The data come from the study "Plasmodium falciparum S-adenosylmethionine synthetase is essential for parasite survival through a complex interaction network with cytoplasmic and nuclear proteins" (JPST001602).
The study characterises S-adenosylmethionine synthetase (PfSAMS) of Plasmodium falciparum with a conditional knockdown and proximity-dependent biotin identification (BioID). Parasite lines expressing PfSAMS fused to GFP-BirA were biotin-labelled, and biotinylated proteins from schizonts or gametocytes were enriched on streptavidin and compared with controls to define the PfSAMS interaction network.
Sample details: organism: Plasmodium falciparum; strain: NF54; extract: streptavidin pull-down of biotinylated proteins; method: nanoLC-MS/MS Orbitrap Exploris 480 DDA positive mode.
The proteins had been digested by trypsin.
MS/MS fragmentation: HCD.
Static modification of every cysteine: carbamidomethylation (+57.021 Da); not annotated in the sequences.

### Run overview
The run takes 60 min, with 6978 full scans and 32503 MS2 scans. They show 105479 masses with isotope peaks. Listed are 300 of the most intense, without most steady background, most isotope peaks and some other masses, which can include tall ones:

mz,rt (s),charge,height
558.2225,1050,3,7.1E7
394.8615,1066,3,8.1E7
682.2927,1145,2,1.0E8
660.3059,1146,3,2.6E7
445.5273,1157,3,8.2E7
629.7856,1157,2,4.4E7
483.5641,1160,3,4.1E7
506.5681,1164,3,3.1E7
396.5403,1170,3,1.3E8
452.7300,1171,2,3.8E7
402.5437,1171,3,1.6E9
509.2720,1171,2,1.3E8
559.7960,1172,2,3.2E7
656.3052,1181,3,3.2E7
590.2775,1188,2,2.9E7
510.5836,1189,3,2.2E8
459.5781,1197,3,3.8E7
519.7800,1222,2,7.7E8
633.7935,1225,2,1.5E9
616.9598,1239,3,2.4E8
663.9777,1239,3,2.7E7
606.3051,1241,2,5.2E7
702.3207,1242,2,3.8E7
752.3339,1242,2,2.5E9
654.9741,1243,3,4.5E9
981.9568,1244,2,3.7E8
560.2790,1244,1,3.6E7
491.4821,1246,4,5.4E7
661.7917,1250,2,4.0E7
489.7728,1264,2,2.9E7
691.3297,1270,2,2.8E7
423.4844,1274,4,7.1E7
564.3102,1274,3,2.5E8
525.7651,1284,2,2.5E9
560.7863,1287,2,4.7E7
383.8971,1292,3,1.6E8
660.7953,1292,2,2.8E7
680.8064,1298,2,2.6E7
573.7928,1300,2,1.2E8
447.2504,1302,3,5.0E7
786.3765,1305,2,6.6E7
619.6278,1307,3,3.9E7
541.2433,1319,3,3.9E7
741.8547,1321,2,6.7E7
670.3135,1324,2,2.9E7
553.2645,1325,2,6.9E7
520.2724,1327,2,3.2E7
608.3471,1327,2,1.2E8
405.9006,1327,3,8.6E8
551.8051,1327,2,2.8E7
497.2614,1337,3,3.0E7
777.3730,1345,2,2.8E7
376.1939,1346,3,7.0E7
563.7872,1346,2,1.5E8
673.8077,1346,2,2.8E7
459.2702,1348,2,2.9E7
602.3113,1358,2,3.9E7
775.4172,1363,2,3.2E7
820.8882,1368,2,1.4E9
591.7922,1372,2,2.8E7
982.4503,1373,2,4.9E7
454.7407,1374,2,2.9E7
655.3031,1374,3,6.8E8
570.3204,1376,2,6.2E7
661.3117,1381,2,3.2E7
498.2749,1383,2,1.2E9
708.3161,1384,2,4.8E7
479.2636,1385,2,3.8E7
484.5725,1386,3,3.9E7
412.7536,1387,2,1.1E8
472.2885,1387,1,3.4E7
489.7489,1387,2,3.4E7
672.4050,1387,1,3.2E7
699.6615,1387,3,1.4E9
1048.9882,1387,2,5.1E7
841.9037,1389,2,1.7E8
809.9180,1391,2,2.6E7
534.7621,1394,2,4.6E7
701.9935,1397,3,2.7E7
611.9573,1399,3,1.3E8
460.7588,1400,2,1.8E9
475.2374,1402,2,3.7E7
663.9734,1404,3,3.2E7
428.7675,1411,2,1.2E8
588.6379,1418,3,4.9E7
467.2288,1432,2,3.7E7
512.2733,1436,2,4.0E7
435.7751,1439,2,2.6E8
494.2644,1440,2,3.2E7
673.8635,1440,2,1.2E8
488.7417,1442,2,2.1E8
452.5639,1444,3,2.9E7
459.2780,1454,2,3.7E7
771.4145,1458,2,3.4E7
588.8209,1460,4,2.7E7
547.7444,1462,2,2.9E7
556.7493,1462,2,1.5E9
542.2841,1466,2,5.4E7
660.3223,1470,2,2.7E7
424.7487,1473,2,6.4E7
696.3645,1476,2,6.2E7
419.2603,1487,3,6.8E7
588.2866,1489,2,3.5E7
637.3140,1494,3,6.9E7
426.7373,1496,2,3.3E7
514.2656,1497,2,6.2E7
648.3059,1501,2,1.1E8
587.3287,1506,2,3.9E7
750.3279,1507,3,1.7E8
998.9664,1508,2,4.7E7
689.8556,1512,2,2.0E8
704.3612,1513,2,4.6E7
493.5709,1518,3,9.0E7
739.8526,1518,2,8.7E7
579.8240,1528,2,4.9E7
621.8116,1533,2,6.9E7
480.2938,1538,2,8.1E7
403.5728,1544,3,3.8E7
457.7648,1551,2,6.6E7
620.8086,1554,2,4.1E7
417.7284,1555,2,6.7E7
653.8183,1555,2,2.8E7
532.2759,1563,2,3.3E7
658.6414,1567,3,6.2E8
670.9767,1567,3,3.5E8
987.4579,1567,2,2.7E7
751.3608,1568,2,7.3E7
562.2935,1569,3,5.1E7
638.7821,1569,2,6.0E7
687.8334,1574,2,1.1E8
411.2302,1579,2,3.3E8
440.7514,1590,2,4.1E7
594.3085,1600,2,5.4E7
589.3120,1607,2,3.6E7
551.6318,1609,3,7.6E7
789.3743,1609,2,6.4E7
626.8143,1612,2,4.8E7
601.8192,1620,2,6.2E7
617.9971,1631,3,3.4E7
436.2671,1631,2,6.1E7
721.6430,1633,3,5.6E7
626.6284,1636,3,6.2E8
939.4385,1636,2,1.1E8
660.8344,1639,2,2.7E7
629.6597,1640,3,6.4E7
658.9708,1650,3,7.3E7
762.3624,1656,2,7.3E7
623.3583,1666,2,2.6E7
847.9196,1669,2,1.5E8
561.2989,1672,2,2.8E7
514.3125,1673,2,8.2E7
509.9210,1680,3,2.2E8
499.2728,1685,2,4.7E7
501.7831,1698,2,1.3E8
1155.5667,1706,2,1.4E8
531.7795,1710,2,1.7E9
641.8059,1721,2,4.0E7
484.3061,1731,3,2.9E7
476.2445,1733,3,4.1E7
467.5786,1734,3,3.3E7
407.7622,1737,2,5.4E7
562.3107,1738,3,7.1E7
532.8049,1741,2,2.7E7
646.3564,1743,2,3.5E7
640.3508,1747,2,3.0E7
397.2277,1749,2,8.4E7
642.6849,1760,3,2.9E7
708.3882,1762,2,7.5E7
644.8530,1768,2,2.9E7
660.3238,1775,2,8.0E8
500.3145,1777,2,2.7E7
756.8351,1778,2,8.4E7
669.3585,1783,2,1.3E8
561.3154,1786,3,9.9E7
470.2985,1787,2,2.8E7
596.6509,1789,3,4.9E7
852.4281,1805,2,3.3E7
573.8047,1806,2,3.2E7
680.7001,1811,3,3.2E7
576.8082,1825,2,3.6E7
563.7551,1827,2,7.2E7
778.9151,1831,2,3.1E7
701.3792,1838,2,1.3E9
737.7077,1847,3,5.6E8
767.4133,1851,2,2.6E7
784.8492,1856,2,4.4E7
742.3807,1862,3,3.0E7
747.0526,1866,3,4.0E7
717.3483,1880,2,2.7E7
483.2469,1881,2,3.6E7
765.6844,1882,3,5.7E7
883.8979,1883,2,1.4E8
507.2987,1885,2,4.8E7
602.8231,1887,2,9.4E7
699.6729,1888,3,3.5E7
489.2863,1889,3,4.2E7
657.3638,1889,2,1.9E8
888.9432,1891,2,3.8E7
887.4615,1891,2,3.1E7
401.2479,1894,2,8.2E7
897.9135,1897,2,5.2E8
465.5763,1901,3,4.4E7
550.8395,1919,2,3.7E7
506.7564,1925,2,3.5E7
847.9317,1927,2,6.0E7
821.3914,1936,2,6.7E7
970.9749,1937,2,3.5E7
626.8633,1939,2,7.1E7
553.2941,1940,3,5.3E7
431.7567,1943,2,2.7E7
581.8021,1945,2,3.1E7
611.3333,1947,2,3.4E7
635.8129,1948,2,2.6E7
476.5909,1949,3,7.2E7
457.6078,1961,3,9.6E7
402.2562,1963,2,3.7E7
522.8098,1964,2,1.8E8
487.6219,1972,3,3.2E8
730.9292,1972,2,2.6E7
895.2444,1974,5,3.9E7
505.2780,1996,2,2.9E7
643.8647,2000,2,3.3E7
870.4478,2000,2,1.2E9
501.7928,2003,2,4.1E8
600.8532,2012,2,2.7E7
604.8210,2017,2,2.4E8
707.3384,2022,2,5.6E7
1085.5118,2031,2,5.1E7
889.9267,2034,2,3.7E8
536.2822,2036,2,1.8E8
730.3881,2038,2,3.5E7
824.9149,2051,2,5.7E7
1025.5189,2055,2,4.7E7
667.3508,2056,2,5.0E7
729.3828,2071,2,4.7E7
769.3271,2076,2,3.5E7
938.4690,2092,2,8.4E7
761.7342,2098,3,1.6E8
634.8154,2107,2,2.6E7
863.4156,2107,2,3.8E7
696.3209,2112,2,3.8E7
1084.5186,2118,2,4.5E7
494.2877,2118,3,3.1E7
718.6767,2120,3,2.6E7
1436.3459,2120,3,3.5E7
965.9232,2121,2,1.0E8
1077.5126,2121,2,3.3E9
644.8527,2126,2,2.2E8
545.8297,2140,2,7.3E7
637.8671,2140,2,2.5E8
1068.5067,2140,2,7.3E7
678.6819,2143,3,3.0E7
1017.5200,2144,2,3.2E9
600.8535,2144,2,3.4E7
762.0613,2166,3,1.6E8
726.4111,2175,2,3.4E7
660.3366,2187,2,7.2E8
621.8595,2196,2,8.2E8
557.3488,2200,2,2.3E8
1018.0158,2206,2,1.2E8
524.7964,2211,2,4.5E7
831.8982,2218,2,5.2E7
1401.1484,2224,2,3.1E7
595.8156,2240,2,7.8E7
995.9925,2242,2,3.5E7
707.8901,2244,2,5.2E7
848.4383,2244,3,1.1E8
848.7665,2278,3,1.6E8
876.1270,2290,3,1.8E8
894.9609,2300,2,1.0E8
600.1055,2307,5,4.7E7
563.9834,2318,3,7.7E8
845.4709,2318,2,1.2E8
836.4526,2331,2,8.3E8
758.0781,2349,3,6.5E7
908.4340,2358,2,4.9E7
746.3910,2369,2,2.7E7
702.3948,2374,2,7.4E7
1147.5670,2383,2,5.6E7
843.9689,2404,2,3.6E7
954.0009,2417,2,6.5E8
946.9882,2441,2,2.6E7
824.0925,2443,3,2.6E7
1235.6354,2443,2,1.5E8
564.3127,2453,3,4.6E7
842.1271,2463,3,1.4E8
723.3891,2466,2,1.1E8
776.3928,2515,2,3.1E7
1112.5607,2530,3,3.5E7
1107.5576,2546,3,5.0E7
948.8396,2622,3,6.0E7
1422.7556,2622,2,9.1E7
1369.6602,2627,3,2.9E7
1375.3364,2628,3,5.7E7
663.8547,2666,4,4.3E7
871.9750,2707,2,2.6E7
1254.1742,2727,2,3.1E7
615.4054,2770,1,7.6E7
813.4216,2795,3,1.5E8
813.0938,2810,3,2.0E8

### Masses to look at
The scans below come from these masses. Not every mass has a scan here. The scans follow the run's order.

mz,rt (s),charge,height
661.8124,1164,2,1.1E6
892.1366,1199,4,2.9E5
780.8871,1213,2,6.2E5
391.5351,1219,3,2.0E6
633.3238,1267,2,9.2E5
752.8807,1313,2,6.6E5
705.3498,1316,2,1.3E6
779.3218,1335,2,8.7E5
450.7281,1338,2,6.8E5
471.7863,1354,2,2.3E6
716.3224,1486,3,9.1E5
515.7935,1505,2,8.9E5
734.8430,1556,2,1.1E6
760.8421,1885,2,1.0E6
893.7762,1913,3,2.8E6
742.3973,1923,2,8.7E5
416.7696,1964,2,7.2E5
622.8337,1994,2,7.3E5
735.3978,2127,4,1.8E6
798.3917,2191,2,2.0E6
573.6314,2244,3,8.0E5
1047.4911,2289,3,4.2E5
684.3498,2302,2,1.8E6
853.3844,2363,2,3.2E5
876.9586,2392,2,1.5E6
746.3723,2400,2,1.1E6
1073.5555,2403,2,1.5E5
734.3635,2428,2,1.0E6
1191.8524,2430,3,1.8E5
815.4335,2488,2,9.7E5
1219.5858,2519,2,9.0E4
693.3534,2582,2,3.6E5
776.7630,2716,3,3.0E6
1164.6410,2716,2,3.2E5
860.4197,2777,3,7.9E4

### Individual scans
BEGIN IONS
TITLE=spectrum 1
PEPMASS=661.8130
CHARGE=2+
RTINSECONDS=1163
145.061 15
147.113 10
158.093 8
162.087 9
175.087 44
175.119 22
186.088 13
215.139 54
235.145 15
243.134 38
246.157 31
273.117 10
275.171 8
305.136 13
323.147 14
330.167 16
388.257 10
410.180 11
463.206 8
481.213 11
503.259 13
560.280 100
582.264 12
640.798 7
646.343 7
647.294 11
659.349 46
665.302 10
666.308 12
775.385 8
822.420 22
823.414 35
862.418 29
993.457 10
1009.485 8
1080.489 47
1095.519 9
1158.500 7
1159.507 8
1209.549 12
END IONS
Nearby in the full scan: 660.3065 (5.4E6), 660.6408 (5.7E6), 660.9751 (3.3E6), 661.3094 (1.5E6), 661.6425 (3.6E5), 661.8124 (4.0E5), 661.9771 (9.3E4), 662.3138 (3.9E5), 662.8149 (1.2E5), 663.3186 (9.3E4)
Putative peptide: IESMSEEEIQK (near certain, 99%)
Annotation: 147.113 = y1, 275.171 = y2, 388.257 = y3, 646.343 = y5, 775.385 = y6, 862.418 = y7, 993.457 = y8, 1080.489 = y9, 243.134 = b2, 330.167 = b3, 1158.500 = b10-H2O, 215.139 = a2, 1159.507 = b10-H2O M+1

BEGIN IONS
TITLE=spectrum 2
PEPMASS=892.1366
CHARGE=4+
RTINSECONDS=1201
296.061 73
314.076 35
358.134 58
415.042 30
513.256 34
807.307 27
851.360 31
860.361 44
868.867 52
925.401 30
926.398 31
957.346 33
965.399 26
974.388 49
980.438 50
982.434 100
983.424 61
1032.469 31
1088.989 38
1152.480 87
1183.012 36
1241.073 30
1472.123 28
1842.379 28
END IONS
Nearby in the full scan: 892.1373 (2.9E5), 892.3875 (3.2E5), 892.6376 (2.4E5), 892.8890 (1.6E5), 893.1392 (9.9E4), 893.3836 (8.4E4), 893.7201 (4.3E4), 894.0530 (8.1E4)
Putative peptide: NNEEGSNNDINTSNVNIENNNIGDSHQDNHSR (very likely, 90%)
Annotation: 513.256 = y4, 980.438 = y8, 1152.480 = y10, 868.867 = y15 2+, 925.401 = y16 2+, 982.434 = y17 2+, 1088.989 = y19 2+, 1183.012 = y21 2+, 358.134 = b3, 860.361 = y15-NH3 2+

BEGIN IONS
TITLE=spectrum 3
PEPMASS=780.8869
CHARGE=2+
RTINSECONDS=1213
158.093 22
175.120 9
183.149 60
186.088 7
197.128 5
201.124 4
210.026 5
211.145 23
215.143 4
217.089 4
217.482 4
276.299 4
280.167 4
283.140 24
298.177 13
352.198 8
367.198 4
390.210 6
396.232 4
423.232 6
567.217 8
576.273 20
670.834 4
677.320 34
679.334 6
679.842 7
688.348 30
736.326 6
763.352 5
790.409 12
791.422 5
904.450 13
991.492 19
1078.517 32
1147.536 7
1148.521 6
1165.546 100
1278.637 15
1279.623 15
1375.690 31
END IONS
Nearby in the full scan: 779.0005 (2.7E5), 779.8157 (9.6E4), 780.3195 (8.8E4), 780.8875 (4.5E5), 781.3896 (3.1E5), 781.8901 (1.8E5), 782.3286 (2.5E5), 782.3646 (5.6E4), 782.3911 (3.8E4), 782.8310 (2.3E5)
Putative peptide: NAPISSSNLTGENTR (near certain, 99%)
Annotation: 175.120 = y1, 390.210 = y3, 576.273 = y5, 677.320 = y6, 790.409 = y7, 904.450 = y8, 991.492 = y9, 1078.517 = y10, 1165.546 = y11, 1278.637 = y12, 1375.690 = y13, 688.348 = y13 2+, 186.088 = b2, 283.140 = b3, 1147.536 = y11-H2O, 1148.521 = y11-NH3, 679.334 = y13-H2O 2+, 679.842 = y13-NH3 2+, 158.093 = a2, 183.149 = internal PI-CO, 201.124 = internal IS, 211.145 = internal PI, 280.167 = internal PIS-H2O, 298.177 = internal PIS

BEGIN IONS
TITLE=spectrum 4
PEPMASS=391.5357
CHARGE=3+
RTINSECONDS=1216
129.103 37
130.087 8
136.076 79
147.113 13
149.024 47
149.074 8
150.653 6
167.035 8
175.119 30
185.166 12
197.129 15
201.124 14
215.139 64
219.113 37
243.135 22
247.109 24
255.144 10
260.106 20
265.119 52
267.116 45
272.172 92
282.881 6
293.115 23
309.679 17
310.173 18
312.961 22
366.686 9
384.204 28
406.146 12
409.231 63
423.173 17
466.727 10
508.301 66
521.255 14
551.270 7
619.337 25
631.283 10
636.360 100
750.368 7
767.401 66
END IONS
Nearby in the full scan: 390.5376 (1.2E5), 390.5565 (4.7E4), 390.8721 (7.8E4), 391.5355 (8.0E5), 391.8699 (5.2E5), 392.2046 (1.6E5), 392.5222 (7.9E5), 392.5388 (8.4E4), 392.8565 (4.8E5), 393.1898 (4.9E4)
Putative peptide: IEYMQVHPR (near certain, 99%)
Annotation: 175.119 = y1, 272.172 = y2, 409.231 = y3, 508.301 = y4, 636.360 = y5, 767.401 = y6, 384.204 = y6 2+, 243.135 = b2, 255.144 = y2-NH3, 619.337 = y5-NH3, 310.173 = y5-NH3 2+, 750.368 = y6-NH3, 521.255 = y8-H2O 2+, 215.139 = a2, 260.106 = internal MQ, 265.119 = internal EY-CO, 293.115 = internal EY, 423.173 = internal YMQ, 136.076 = Y immonium

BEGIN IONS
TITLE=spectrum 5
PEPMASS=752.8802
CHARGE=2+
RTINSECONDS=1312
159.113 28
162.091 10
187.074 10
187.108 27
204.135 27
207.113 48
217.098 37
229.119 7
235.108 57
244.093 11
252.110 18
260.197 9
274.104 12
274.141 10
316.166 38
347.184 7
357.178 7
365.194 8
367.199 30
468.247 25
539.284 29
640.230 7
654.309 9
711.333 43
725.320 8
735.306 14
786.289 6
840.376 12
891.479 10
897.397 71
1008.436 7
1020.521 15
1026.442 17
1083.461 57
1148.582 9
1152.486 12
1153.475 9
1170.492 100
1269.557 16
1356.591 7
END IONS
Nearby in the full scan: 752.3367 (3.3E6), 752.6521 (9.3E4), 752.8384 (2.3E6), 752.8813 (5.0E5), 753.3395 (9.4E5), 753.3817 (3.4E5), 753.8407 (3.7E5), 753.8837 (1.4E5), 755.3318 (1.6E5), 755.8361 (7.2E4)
Putative peptide: LDQQEDNTSTILK (very likely, 90%)
Annotation: 260.197 = y2, 891.479 = y8, 1020.521 = y9, 1148.582 = y10, 229.119 = b2, 357.178 = b3
Further peaks fit a co-eluting peptide: FSVSGEGEGDATYGK [z=2] - 204.135 = y2, 235.108 = b2, 367.199 = y3, 468.247 = y4, 539.284 = y5, 654.309 = y6, 711.333 = y7, 840.376 = y8, 897.397 = y9, 1026.442 = y10, 1083.461 = y11, 1170.492 = y12, 1269.557 = y13, 1356.591 = y14

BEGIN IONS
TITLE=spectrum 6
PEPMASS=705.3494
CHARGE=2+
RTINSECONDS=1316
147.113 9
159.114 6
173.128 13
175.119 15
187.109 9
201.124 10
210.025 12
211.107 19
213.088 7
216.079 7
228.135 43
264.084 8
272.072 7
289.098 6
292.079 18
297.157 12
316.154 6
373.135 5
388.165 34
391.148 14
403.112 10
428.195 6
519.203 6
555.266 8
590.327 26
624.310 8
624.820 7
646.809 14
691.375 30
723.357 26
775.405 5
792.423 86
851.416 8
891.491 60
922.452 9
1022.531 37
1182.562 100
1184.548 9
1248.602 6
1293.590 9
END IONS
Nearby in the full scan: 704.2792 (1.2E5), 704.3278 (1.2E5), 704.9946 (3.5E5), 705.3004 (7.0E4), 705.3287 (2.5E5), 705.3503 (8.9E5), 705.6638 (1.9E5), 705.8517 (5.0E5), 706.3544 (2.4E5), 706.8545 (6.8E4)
Putative peptide: VQCMVTTGGTSLR (near certain, 99%)
Annotation: 175.119 = y1, 590.327 = y6, 691.375 = y7, 792.423 = y8, 891.491 = y9, 1022.531 = y10, 1182.562 = y11, 228.135 = b2, 388.165 = b3, 519.203 = b4, 1293.590 = y12-NH3, 646.809 = y12-H2O 2+, 211.107 = b2-NH3, 173.128 = internal VT-CO, 201.124 = internal VT, 264.084 = internal CM-CO, 289.098 = internal QC, 292.079 = internal CM, 391.148 = internal CMV

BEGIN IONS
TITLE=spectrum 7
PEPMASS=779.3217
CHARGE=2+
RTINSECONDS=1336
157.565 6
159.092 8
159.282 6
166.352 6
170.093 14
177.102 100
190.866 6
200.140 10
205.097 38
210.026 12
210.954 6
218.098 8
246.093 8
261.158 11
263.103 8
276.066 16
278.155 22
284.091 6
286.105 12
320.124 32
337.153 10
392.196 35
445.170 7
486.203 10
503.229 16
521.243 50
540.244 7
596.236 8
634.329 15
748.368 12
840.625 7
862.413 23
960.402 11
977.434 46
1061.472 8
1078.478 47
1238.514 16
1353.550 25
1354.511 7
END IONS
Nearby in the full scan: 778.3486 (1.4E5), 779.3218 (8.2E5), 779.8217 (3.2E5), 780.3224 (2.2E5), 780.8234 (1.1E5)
Putative peptide: GFDCTDNNIENMK (near certain, 99%)
Annotation: 278.155 = y2, 392.196 = y3, 521.243 = y4, 634.329 = y5, 748.368 = y6, 862.413 = y7, 977.434 = y8, 1078.478 = y9, 1238.514 = y10, 1353.550 = y11, 205.097 = b2, 320.124 = b3, 503.229 = y4-H2O, 960.402 = y8-NH3, 1061.472 = y9-NH3, 177.102 = a2, 218.098 = internal NM-CO, 246.093 = internal NM, 263.103 = internal FD, 276.066 = internal DC, 445.170 = internal TDNN

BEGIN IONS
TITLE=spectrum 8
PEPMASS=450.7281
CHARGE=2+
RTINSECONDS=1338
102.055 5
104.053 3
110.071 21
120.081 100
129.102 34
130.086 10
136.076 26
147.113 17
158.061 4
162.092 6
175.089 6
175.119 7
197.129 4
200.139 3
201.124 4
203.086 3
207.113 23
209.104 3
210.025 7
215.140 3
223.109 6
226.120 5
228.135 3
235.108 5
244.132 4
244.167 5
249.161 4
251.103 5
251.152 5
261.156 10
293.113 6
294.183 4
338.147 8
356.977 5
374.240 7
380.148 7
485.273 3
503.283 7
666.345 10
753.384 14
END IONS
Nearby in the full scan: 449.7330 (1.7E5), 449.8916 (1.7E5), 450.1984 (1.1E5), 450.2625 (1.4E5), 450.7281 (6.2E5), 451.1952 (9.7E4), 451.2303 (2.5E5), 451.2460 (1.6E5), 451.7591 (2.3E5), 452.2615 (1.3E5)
Putative peptide: FSYELNK (near certain, 99%)
Annotation: 147.113 = y1, 261.156 = y2, 374.240 = y3, 503.283 = y4, 666.345 = y5, 753.384 = y6, 235.108 = b2, 129.102 = y1-H2O, 130.086 = y1-NH3, 244.132 = y2-NH3, 485.273 = y4-H2O, 207.113 = a2, 200.139 = internal LN-CO, 223.109 = internal SY-CO, 228.135 = internal LN, 251.103 = internal SY, 293.113 = internal YE, 380.148 = internal SYE, 102.055 = E immonium, 120.081 = F immonium, 136.076 = Y immonium

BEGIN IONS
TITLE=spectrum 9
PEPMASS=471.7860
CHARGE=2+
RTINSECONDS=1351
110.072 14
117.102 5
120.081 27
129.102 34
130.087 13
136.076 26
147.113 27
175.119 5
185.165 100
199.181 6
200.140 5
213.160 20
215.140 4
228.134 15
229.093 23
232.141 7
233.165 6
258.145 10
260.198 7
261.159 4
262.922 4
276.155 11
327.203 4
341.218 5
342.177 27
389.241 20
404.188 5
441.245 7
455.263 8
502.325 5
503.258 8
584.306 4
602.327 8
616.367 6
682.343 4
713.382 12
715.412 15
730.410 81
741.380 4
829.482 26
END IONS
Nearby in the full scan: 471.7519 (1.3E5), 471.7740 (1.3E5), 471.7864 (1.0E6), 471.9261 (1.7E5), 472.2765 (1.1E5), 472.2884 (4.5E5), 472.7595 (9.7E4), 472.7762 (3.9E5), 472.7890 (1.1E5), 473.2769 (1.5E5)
Putative peptide: LVNNIIEK (near certain, 99%)
Annotation: 147.113 = y1, 276.155 = y2, 389.241 = y3, 502.325 = y4, 616.367 = y5, 730.410 = y6, 829.482 = y7, 213.160 = b2, 327.203 = b3, 441.245 = b4, 129.102 = y1-H2O, 130.087 = y1-NH3, 258.145 = y2-H2O, 713.382 = y6-NH3, 185.165 = a2, 200.140 = internal NI-CO, 228.134 = internal NI, 229.093 = internal NN, 341.218 = internal NII, 342.177 = internal NNI, 455.263 = internal NNII

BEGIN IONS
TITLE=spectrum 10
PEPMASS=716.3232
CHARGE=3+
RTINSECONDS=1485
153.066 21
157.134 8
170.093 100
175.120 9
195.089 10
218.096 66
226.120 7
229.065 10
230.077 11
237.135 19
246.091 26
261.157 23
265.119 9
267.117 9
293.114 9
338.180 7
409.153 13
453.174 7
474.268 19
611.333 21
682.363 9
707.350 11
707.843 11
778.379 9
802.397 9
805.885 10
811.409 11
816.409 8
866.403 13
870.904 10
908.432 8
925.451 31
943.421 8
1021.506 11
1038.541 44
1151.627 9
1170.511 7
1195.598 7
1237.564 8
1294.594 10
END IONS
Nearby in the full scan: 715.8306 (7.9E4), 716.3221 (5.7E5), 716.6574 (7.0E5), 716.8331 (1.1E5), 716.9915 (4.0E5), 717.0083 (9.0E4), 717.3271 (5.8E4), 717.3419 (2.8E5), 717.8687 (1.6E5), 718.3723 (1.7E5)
Putative peptide: NMYEDNDNILNEAHNVNK (near certain, 99%)
Annotation: 261.157 = y2, 474.268 = y4, 611.333 = y5, 682.363 = y6, 811.409 = y7, 925.451 = y8, 1038.541 = y9, 1151.627 = y10, 246.091 = b2, 409.153 = b3, 908.432 = y8-NH3, 1021.506 = y9-NH3, 229.065 = b2-NH3, 218.096 = a2, 230.077 = internal DN, 265.119 = internal YE-CO, 293.114 = internal YE

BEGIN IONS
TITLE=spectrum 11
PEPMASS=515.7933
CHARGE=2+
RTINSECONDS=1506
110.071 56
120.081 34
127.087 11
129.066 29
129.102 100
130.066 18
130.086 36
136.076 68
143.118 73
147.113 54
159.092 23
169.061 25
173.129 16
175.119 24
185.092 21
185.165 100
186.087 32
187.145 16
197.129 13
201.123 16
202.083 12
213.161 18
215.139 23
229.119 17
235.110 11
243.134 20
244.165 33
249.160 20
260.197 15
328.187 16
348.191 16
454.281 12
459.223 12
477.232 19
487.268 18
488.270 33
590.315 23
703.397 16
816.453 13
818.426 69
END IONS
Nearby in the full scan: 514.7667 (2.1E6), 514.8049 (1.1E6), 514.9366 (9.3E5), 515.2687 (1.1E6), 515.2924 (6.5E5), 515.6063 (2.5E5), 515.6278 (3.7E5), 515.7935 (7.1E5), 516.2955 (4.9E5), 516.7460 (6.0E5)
Putative peptide: VIDIIENSK (near certain, 99%)
Annotation: 147.113 = y1, 348.191 = y3, 477.232 = y4, 590.315 = y5, 703.397 = y6, 818.426 = y7, 213.161 = b2, 328.187 = b3, 129.102 = y1-H2O, 130.086 = y1-NH3, 459.223 = y4-H2O, 185.165 = a2

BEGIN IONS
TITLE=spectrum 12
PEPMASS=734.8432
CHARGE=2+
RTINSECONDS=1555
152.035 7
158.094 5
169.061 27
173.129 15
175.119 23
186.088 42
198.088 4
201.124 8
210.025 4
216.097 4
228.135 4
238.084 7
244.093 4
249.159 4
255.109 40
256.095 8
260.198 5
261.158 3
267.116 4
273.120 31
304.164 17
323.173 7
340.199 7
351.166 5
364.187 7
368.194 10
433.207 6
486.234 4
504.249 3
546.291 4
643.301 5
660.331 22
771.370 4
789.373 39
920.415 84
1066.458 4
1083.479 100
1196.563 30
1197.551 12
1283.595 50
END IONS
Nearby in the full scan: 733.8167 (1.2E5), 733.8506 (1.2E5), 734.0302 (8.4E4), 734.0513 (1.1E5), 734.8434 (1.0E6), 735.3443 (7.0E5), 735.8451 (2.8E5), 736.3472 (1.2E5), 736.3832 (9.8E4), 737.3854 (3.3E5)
Putative peptide: GQSLYMENLEER (near certain, 99%)
Annotation: 175.119 = y1, 304.164 = y2, 433.207 = y3, 546.291 = y4, 660.331 = y5, 789.373 = y6, 920.415 = y7, 1083.479 = y8, 1196.563 = y9, 1283.595 = y10, 186.088 = b2, 273.120 = b3, 643.301 = y5-NH3, 771.370 = y6-H2O, 1066.458 = y8-NH3, 169.061 = b2-NH3, 255.109 = b3-H2O, 256.095 = b3-NH3, 368.194 = b4-H2O, 158.094 = a2, 173.129 = internal SL-CO, 198.088 = internal QS-H2O, 201.124 = internal SL, 216.097 = internal QS, 228.135 = internal NL, 244.093 = internal EN, 364.187 = internal SLY

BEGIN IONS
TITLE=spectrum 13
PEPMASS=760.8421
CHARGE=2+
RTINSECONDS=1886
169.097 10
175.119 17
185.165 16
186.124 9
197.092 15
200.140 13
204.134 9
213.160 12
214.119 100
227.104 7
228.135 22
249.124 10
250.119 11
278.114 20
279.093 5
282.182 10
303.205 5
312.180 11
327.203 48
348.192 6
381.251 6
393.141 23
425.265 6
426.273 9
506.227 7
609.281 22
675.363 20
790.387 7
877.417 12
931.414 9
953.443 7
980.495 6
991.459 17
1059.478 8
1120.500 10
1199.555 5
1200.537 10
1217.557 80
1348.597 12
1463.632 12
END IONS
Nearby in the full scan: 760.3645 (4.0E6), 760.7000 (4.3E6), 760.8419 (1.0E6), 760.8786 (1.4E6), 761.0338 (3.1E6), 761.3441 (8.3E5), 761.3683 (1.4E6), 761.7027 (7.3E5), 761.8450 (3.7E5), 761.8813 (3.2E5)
Putative peptide: EFYQCDFDIVGK (very likely, 90%)
Annotation: 204.134 = y2, 303.205 = y3, 953.443 = y8, 186.124 = y2-H2O, 249.124 = a2
Further peaks fit a co-eluting peptide: VNIVINYDMPENSDSYLHR [z=3] - 175.119 = y1, 214.119 = b2, 312.180 = y2, 327.203 = b3, 425.265 = y3, 426.273 = b4, 790.387 = y6, 877.417 = y7, 991.459 = y8, 1120.500 = y9, 1217.557 = y10, 1348.597 = y11

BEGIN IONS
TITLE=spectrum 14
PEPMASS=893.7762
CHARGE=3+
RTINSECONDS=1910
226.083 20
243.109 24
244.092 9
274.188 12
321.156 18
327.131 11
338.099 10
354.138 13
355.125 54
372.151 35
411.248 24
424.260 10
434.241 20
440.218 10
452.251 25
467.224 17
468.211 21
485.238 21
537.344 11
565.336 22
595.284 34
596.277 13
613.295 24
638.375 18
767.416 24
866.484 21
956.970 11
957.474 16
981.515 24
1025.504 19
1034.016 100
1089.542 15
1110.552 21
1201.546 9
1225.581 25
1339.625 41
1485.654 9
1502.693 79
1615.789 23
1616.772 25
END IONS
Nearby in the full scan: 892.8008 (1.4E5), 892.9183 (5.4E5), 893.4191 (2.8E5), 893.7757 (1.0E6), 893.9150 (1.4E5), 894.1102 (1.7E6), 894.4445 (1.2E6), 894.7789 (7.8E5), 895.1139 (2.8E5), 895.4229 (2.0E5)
Putative peptide: QNELQPGPSLIYNDEDVENLHVR (near certain, 99%)
Annotation: 274.188 = y2, 411.248 = y3, 638.375 = y5, 767.416 = y6, 866.484 = y7, 981.515 = y8, 1110.552 = y9, 1225.581 = y10, 1339.625 = y11, 1502.693 = y12, 1615.789 = y13, 956.970 = y16 2+, 1034.016 = y18 2+, 243.109 = b2, 372.151 = b3, 485.238 = b4, 613.295 = b5, 1485.654 = y12-NH3, 1025.504 = y18-NH3 2+, 1089.542 = y19-NH3 2+, 226.083 = b2-NH3, 354.138 = b3-H2O, 355.125 = b3-NH3, 467.224 = b4-H2O, 468.211 = b4-NH3, 595.284 = b5-H2O, 596.277 = b5-NH3, 244.092 = internal NE, 452.251 = internal PGPSL, 565.336 = internal PGPSLI, 957.474 = y16 2+ M+1

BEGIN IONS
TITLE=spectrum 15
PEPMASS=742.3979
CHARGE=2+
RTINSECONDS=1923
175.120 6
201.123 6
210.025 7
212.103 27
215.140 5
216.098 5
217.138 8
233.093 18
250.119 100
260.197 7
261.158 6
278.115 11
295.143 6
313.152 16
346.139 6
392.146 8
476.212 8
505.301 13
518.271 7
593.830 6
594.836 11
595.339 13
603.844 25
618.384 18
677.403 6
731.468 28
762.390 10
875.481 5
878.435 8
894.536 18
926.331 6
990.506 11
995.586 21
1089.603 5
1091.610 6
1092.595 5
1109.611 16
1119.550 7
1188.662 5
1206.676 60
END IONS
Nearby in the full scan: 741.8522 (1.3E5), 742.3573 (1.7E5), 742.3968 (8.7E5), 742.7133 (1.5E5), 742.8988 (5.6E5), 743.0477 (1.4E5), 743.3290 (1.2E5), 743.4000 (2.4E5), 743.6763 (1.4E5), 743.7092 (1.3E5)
Putative peptide: NYPNTYLLSSAIK (near certain, 99%)
Annotation: 260.197 = y2, 505.301 = y5, 618.384 = y6, 731.468 = y7, 894.536 = y8, 995.586 = y9, 1206.676 = y11, 603.844 = y11 2+, 278.115 = b2, 1091.610 = y10-H2O, 1092.595 = y10-NH3, 1188.662 = y11-H2O, 594.836 = y11-H2O 2+, 250.119 = a2, 201.123 = internal LS, 212.103 = internal PN, 216.098 = internal NT, 295.143 = internal PNT-H2O, 313.152 = internal PNT, 595.339 = y11-H2O 2+ M+1

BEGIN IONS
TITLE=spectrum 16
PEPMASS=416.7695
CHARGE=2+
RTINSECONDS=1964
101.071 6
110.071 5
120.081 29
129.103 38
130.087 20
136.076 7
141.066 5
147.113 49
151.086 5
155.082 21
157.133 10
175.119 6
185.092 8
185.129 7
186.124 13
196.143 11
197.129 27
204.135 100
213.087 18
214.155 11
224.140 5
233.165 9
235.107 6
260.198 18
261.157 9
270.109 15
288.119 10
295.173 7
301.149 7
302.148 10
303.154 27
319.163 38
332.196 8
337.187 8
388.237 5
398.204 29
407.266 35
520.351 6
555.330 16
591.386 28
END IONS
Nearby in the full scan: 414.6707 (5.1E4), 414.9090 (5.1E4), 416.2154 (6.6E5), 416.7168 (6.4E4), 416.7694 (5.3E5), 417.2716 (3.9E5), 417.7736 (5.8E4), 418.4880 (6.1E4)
Putative peptide: QLAIFLK (near certain, 99%)
Annotation: 147.113 = y1, 260.198 = y2, 407.266 = y3, 520.351 = y4, 591.386 = y5, 129.103 = y1-H2O, 130.087 = y1-NH3, 224.140 = b2-H2O, 555.330 = b5-H2O, 101.071 = a1, 214.155 = a2, 332.196 = internal AIF, 120.081 = F immonium

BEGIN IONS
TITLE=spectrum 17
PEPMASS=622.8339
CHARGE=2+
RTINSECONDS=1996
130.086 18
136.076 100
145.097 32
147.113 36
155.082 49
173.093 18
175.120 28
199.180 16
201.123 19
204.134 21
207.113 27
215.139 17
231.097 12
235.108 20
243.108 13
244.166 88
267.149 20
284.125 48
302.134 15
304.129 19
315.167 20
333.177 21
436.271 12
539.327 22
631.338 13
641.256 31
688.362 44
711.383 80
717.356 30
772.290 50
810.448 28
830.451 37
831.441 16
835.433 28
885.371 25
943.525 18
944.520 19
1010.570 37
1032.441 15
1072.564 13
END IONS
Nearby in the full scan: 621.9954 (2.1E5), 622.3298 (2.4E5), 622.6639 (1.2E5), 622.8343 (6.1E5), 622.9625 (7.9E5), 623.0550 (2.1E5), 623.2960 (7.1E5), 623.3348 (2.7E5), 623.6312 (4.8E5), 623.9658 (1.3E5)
Putative peptide: ATELLNDMLPK (near certain, 99%)
Annotation: 147.113 = y1, 244.166 = y2, 717.356 = y6, 830.451 = y7, 943.525 = y8, 1072.564 = y9, 173.093 = b2, 302.134 = b3, 130.086 = y1-NH3, 155.082 = b2-H2O, 284.125 = b3-H2O, 145.097 = a2, 944.520 = y8 M+1
Further peaks fit a co-eluting peptide: TEHGSEMLFFGNAIEGK [z=3] - 204.134 = y2, 231.097 = b2, 333.177 = y3, 631.338 = y6, 641.256 = b6, 688.362 = y7, 772.290 = b7, 835.433 = y8, 885.371 = b8, 1032.441 = b9

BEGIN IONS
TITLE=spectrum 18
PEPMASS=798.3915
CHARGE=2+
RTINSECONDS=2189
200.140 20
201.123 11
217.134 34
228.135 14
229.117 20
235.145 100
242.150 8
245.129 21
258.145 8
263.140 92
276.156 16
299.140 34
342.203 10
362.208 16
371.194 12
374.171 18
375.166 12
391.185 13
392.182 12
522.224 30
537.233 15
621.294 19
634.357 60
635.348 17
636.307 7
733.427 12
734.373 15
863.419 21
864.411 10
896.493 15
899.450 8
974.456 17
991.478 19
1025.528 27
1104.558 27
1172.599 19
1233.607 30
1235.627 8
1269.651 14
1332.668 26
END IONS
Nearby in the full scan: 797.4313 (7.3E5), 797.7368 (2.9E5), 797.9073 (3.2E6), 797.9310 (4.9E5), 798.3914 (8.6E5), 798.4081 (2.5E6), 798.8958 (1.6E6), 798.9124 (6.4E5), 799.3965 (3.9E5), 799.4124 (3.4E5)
Putative peptide: YYPFEYVPNYIK (near certain, 99%)
Annotation: 634.357 = y5, 733.427 = y6, 896.493 = y7, 1025.528 = y8, 1172.599 = y9, 1269.651 = y10, 299.140 = a2, 374.171 = internal PFE, 375.166 = internal PNY, 392.182 = internal EYV, 537.233 = internal YPFE, 636.307 = internal PFEYV
Further peaks fit a co-eluting peptide: VYVELQELVMDEK [z=2] - 263.140 = b2, 276.156 = y2, 362.208 = b3, 391.185 = y3, 522.224 = y4, 621.294 = y5, 734.373 = y6, 863.419 = y7, 991.478 = y8, 1104.558 = y9, 1233.607 = y10, 1332.668 = y11

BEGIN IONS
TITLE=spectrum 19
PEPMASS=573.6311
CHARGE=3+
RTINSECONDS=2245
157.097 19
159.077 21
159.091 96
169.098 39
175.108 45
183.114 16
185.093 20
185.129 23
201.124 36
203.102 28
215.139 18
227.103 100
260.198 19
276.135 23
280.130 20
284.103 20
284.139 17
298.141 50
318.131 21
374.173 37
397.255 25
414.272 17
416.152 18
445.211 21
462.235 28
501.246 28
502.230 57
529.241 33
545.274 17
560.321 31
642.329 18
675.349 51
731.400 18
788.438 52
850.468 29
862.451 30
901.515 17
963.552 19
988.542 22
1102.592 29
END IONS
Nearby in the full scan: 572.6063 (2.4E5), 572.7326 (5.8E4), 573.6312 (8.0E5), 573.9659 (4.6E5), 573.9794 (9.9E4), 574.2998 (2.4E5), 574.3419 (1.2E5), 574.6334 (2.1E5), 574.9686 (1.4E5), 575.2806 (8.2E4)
Putative peptide: TTDLWNSLIDYHIK (near certain, 99%)
Annotation: 260.198 = y2, 397.255 = y3, 560.321 = y4, 675.349 = y5, 788.438 = y6, 901.515 = y7, 988.542 = y8, 1102.592 = y9, 203.102 = b2, 318.131 = b3, 185.093 = b2-H2O, 175.108 = a2, 501.246 = internal LWNS, 529.241 = internal DLWN, 159.091 = W immonium

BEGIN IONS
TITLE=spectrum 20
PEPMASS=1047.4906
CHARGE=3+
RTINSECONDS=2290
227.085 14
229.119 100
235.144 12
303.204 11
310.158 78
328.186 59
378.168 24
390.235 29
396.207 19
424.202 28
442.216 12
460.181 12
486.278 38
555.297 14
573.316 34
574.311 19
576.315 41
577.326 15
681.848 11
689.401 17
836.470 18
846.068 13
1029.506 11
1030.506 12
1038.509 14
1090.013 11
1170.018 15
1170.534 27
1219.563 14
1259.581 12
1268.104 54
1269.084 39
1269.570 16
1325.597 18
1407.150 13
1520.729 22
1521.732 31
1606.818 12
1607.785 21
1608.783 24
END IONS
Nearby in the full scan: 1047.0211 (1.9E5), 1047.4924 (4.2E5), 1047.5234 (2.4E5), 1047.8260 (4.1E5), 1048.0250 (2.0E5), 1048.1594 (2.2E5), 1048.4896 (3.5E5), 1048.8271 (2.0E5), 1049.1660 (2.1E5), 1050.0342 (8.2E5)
Putative peptide: DIVYDPVCGDANEEEEKNNLFIWSVGK (very likely, 90%)
Annotation: 303.204 = y3, 390.235 = y4, 576.315 = y5, 689.401 = y6, 836.470 = y7, 1090.013 = y19 2+, 1170.018 = y20 2+, 1219.563 = y21 2+, 1268.104 = y22 2+, 1325.597 = y23 2+, 1407.150 = y24 2+, 229.119 = b2, 328.186 = b3, 1259.581 = y22-NH3 2+, 378.168 = internal VYD

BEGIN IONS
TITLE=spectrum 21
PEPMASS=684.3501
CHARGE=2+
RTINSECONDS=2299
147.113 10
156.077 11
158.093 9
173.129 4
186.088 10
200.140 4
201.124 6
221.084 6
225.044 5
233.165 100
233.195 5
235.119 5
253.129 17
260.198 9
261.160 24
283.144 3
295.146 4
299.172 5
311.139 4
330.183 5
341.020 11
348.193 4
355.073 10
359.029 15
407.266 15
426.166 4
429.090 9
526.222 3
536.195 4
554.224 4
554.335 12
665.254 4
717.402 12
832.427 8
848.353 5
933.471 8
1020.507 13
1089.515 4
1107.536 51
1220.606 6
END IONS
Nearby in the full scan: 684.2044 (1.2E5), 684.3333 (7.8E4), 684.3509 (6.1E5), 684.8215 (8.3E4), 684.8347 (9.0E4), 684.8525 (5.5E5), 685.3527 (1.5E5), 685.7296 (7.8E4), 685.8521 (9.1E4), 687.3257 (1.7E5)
Putative peptide: FLSSTDYFFLK (near certain, 99%)
Annotation: 147.113 = y1, 260.198 = y2, 407.266 = y3, 554.335 = y4, 717.402 = y5, 832.427 = y6, 933.471 = y7, 1020.507 = y8, 1107.536 = y9, 261.160 = b2, 348.193 = b3, 330.183 = b3-H2O, 233.165 = a2, 173.129 = internal LS-CO, 201.124 = internal LS, 283.144 = internal YF-CO, 295.146 = internal FF, 311.139 = internal YF, 426.166 = internal DYF

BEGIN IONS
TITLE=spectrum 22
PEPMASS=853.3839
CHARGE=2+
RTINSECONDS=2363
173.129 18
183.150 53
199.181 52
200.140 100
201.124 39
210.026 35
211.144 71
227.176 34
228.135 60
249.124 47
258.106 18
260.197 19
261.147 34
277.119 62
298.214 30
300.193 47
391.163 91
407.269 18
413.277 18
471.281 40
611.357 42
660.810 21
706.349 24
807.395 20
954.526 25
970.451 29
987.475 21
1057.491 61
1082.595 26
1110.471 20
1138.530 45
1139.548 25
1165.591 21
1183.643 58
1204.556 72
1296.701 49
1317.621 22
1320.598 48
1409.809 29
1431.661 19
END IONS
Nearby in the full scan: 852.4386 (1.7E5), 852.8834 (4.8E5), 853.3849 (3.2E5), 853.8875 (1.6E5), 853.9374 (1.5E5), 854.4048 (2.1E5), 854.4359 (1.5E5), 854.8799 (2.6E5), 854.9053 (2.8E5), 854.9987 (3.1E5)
Putative peptide: not identified

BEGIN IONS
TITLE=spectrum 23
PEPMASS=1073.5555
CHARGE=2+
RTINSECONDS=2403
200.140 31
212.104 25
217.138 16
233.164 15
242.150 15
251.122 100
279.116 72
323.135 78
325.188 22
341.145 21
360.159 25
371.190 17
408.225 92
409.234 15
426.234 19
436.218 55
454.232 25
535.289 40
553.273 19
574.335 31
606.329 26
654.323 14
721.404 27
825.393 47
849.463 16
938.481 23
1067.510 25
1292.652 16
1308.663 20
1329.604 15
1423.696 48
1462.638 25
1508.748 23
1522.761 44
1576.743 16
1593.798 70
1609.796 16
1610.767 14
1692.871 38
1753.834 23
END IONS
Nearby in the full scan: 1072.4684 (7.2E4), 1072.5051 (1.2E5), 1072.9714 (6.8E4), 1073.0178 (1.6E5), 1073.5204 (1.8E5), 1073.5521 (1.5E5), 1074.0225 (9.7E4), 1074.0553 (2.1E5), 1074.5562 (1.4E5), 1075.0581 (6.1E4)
Putative peptide: EPNIVAVDLQEIGNMNYVK (very likely, 90%)
Annotation: 654.323 = y5, 825.393 = y7, 938.481 = y8, 1067.510 = y9, 1308.663 = y11, 1423.696 = y12, 1522.761 = y13, 1593.798 = y14, 1692.871 = y15, 341.145 = b3, 454.232 = b4, 323.135 = b3-H2O, 436.218 = b4-H2O, 535.289 = b5-H2O, 606.329 = b6-H2O, 426.234 = a4, 212.104 = internal PN, 242.150 = internal LQ, 325.188 = internal PNI

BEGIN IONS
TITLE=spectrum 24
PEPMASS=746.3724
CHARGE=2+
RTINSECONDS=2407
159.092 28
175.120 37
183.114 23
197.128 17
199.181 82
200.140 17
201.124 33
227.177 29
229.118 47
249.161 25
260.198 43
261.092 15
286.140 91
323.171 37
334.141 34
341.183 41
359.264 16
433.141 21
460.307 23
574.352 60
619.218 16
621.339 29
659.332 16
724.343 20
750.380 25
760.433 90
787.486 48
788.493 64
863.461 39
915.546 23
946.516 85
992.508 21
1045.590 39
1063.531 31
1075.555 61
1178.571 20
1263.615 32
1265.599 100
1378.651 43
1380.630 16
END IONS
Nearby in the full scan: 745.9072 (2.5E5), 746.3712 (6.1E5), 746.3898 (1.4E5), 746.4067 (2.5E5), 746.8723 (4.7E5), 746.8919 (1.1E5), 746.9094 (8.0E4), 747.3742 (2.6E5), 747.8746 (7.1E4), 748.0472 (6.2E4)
Putative peptide: LN[Deamidated]GMEWWNTVIK (near certain, 99%)
Annotation: 260.198 = y2, 359.264 = y3, 460.307 = y4, 574.352 = y5, 760.433 = y6, 946.516 = y7, 1075.555 = y8, 1263.615 = y10, 1378.651 = y11, 229.118 = b2, 286.140 = b3, 201.124 = a2, 261.092 = internal ME, 433.141 = internal N[Deamidated]GME, 159.092 = W immonium

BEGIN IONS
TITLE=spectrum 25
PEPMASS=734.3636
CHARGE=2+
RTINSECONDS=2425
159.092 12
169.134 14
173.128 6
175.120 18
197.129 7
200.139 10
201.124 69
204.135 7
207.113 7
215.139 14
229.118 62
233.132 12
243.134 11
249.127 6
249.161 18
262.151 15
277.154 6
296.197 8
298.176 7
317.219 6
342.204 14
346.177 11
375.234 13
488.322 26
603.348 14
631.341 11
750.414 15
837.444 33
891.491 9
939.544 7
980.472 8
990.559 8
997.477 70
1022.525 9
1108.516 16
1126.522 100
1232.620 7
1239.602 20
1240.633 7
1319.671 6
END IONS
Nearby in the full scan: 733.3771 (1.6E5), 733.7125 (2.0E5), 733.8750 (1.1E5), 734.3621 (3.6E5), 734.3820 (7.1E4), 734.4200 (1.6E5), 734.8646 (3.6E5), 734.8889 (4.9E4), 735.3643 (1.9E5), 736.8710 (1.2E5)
Putative peptide: DLIECSFDLLSR (near certain, 99%)
Annotation: 175.120 = y1, 262.151 = y2, 375.234 = y3, 488.322 = y4, 603.348 = y5, 750.414 = y6, 837.444 = y7, 997.477 = y8, 1126.522 = y9, 1239.602 = y10, 229.118 = b2, 342.204 = b3, 1108.516 = y9-H2O, 201.124 = a2, 215.139 = internal IE-CO, 243.134 = internal IE

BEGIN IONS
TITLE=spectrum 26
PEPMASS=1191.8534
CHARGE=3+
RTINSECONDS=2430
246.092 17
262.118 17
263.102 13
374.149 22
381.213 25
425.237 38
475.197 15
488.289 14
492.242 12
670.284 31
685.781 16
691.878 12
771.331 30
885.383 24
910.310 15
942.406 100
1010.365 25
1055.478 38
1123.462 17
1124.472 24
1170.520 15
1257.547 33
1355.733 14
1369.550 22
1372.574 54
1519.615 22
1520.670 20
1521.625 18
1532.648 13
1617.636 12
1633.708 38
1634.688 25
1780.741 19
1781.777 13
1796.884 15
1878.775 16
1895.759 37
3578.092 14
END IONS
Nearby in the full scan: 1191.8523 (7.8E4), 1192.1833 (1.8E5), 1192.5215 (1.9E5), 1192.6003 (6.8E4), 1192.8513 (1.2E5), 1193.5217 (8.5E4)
Putative peptide: NMQTCEYTINNPVIDFNFDSDIGNTCESFK (near certain, 99%)
Annotation: 381.213 = y3, 670.284 = y5, 771.331 = y6, 885.383 = y7, 942.406 = y8, 1055.478 = y9, 1170.520 = y10, 1257.547 = y11, 1372.574 = y12, 1519.615 = y13, 1633.708 = y14, 1780.741 = y15, 1895.759 = y16, 246.092 = b2, 374.149 = b3, 475.197 = b4, 1369.550 = b11, 492.242 = y4-H2O, 1878.775 = y16-NH3, 910.310 = b7-NH3, 1010.365 = b8-H2O, 1123.462 = b9-H2O, 262.118 = internal FN, 263.102 = internal DF, 425.237 = internal PVID

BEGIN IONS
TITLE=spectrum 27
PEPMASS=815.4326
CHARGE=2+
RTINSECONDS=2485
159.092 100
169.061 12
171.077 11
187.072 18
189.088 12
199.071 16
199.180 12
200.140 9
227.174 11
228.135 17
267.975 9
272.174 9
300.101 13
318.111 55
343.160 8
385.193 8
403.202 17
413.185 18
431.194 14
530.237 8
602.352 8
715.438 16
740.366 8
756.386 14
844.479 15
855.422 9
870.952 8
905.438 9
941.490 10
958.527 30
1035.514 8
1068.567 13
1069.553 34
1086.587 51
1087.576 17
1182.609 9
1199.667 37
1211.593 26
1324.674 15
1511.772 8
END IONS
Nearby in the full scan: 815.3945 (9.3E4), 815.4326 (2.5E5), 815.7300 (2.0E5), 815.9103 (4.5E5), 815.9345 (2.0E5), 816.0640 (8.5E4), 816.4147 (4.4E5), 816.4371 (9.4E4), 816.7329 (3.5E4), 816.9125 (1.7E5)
Putative peptide: EGMLIQNELNDLLK (near certain, 99%)
Annotation: 602.352 = y5, 715.438 = y6, 844.479 = y7, 958.527 = y8, 1086.587 = y9, 1199.667 = y10, 187.072 = b2, 318.111 = b3, 431.194 = b4, 941.490 = y8-NH3, 1068.567 = y9-H2O, 1069.553 = y9-NH3, 169.061 = b2-H2O, 300.101 = b3-H2O, 413.185 = b4-H2O, 403.202 = a4, 199.180 = internal LI-CO, 200.140 = internal LN-CO, 227.174 = internal LI, 228.135 = internal LN, 343.160 = internal LND

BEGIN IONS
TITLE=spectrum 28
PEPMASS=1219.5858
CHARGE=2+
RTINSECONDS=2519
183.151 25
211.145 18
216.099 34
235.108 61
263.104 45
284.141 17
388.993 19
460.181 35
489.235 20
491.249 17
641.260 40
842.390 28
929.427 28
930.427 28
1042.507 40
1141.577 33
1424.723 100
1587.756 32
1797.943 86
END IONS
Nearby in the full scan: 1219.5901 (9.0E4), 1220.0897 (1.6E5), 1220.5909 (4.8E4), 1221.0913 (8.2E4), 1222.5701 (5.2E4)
Putative peptide: DFSQYPIYPWVISSYTTNEK (very likely, 90%)
Annotation: 491.249 = y4, 842.390 = y7, 929.427 = y8, 1042.507 = y9, 1141.577 = y10, 1424.723 = y12, 1587.756 = y13, 1797.943 = y15, 263.104 = b2, 641.260 = b5, 460.181 = b4-H2O, 235.108 = a2, 183.151 = internal PI-CO, 211.145 = internal PI, 216.099 = internal SQ, 284.141 = internal PW, 930.427 = y8 M+1

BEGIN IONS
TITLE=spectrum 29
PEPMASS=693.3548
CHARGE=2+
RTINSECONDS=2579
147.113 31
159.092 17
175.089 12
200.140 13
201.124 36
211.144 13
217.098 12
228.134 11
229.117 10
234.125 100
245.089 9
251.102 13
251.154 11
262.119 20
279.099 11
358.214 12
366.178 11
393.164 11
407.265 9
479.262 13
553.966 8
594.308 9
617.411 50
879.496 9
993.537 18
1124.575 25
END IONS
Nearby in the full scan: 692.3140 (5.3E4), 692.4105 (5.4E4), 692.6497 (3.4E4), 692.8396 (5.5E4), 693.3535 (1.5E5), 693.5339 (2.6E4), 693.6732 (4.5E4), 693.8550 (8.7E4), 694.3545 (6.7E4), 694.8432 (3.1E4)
Putative peptide: NFMNFDPLFIK (near certain, 99%)
Annotation: 147.113 = y1, 407.265 = y3, 617.411 = y5, 879.496 = y7, 993.537 = y8, 1124.575 = y9, 262.119 = b2, 393.164 = b3, 245.089 = b2-NH3, 234.125 = a2, 211.144 = internal PL, 358.214 = internal PLF

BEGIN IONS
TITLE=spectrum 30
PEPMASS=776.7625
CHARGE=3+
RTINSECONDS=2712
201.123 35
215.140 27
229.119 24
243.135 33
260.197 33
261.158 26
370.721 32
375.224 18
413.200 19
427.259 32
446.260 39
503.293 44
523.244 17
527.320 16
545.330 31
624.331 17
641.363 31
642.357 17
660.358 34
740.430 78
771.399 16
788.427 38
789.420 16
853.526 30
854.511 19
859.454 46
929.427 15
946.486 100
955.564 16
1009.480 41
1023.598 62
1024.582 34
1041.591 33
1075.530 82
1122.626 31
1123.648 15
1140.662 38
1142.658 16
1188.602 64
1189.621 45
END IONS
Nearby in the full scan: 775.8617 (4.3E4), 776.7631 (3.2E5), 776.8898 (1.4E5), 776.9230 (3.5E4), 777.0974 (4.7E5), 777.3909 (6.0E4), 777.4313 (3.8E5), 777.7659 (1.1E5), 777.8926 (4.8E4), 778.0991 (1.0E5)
Putative peptide: KIEGVNVLTSVIESAQDVADLK (near certain, 99%)
Annotation: 260.197 = y2, 375.224 = y3, 446.260 = y4, 545.330 = y5, 660.358 = y6, 859.454 = y8, 946.486 = y9, 1075.530 = y10, 1188.602 = y11, 527.320 = b5, 641.363 = b6, 740.430 = b7, 370.721 = b7 2+, 427.259 = b8 2+, 1041.591 = b10, 1140.662 = b11, 624.331 = b6-NH3, 1123.648 = b11-NH3, 201.123 = internal DL-CO, 215.140 = internal LT, 229.119 = internal DL, 243.135 = internal IE

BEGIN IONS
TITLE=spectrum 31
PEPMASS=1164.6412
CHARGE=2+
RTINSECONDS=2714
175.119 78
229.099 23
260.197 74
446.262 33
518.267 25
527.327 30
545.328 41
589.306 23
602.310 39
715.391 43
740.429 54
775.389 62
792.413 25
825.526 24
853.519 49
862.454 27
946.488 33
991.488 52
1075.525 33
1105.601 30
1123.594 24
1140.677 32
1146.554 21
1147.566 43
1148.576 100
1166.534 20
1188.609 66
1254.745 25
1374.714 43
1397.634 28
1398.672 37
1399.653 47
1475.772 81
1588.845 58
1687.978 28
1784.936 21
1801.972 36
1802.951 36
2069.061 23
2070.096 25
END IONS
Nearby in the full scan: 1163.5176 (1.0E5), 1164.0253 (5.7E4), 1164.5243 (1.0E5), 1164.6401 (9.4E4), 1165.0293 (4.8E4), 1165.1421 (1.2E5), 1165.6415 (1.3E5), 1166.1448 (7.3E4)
Same neutral mass as scan 30, at another charge and at about the same time. Shared peaks include scan 30's b7, b11, y2, y4, y5, y9, y10 and y11.
Putative peptide: KIEGVNVLTSVIESAQDVADLK (very likely, 90%)
Annotation: 260.197 = y2, 446.262 = y4, 545.328 = y5, 946.488 = y9, 1075.525 = y10, 1188.609 = y11, 1374.714 = y13, 1475.772 = y14, 1588.845 = y15, 1801.972 = y17, 527.327 = b5, 740.429 = b7, 853.519 = b8, 1140.677 = b11, 2069.061 = b20, 1784.936 = y17-NH3, 2070.096 = y20-NH3, 825.526 = a8

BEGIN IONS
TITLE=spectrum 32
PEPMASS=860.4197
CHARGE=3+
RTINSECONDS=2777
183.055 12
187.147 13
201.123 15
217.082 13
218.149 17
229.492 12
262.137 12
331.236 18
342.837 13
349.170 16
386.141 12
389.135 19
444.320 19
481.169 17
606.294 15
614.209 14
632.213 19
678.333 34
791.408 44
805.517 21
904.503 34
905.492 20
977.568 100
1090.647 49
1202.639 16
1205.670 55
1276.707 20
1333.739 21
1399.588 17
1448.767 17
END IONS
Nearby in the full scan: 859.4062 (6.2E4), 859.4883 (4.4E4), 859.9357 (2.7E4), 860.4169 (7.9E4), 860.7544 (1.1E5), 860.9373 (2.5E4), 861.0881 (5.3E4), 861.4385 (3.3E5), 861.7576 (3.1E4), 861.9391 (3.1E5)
Putative peptide: GETINELHNMMEYLILSEISDK (very likely, 90%)
Annotation: 262.137 = y2, 349.170 = y3, 678.333 = y6, 791.408 = y7, 904.503 = y8, 1399.588 = b12

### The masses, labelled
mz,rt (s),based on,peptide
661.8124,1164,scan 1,IESMSEEEIQK
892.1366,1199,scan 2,NNEEGSNNDINTSNVNIENNNIGDSHQDNHSR
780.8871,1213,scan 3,NAPISSSNLTGENTR
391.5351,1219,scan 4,IEYMQVHPR
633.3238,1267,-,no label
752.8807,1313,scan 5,LDQQEDNTSTILK
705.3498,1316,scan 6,VQCMVTTGGTSLR
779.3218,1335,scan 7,GFDCTDNNIENMK
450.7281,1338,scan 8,FSYELNK
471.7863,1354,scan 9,LVNNIIEK
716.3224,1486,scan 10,NMYEDNDNILNEAHNVNK
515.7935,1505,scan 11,VIDIIENSK
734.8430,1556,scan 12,GQSLYMENLEER
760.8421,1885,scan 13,EFYQCDFDIVGK
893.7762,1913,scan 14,QNELQPGPSLIYNDEDVENLHVR
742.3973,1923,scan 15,NYPNTYLLSSAIK
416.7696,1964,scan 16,QLAIFLK
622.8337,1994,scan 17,ATELLNDMLPK
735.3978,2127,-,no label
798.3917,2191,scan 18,YYPFEYVPNYIK
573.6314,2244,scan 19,TTDLWNSLIDYHIK
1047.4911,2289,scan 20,DIVYDPVCGDANEEEEKNNLFIWSVGK
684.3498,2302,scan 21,FLSSTDYFFLK
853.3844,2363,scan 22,no label
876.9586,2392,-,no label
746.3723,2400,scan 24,LN[Deamidated]GMEWWNTVIK
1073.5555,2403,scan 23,EPNIVAVDLQEIGNMNYVK
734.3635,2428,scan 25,DLIECSFDLLSR
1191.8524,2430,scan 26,NMQTCEYTINNPVIDFNFDSDIGNTCESFK
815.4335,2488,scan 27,EGMLIQNELNDLLK
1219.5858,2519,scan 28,DFSQYPIYPWVISSYTTNEK
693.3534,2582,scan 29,NFMNFDPLFIK
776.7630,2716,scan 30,KIEGVNVLTSVIESAQDVADLK
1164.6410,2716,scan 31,KIEGVNVLTSVIESAQDVADLK
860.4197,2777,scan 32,GETINELHNMMEYLILSEISDK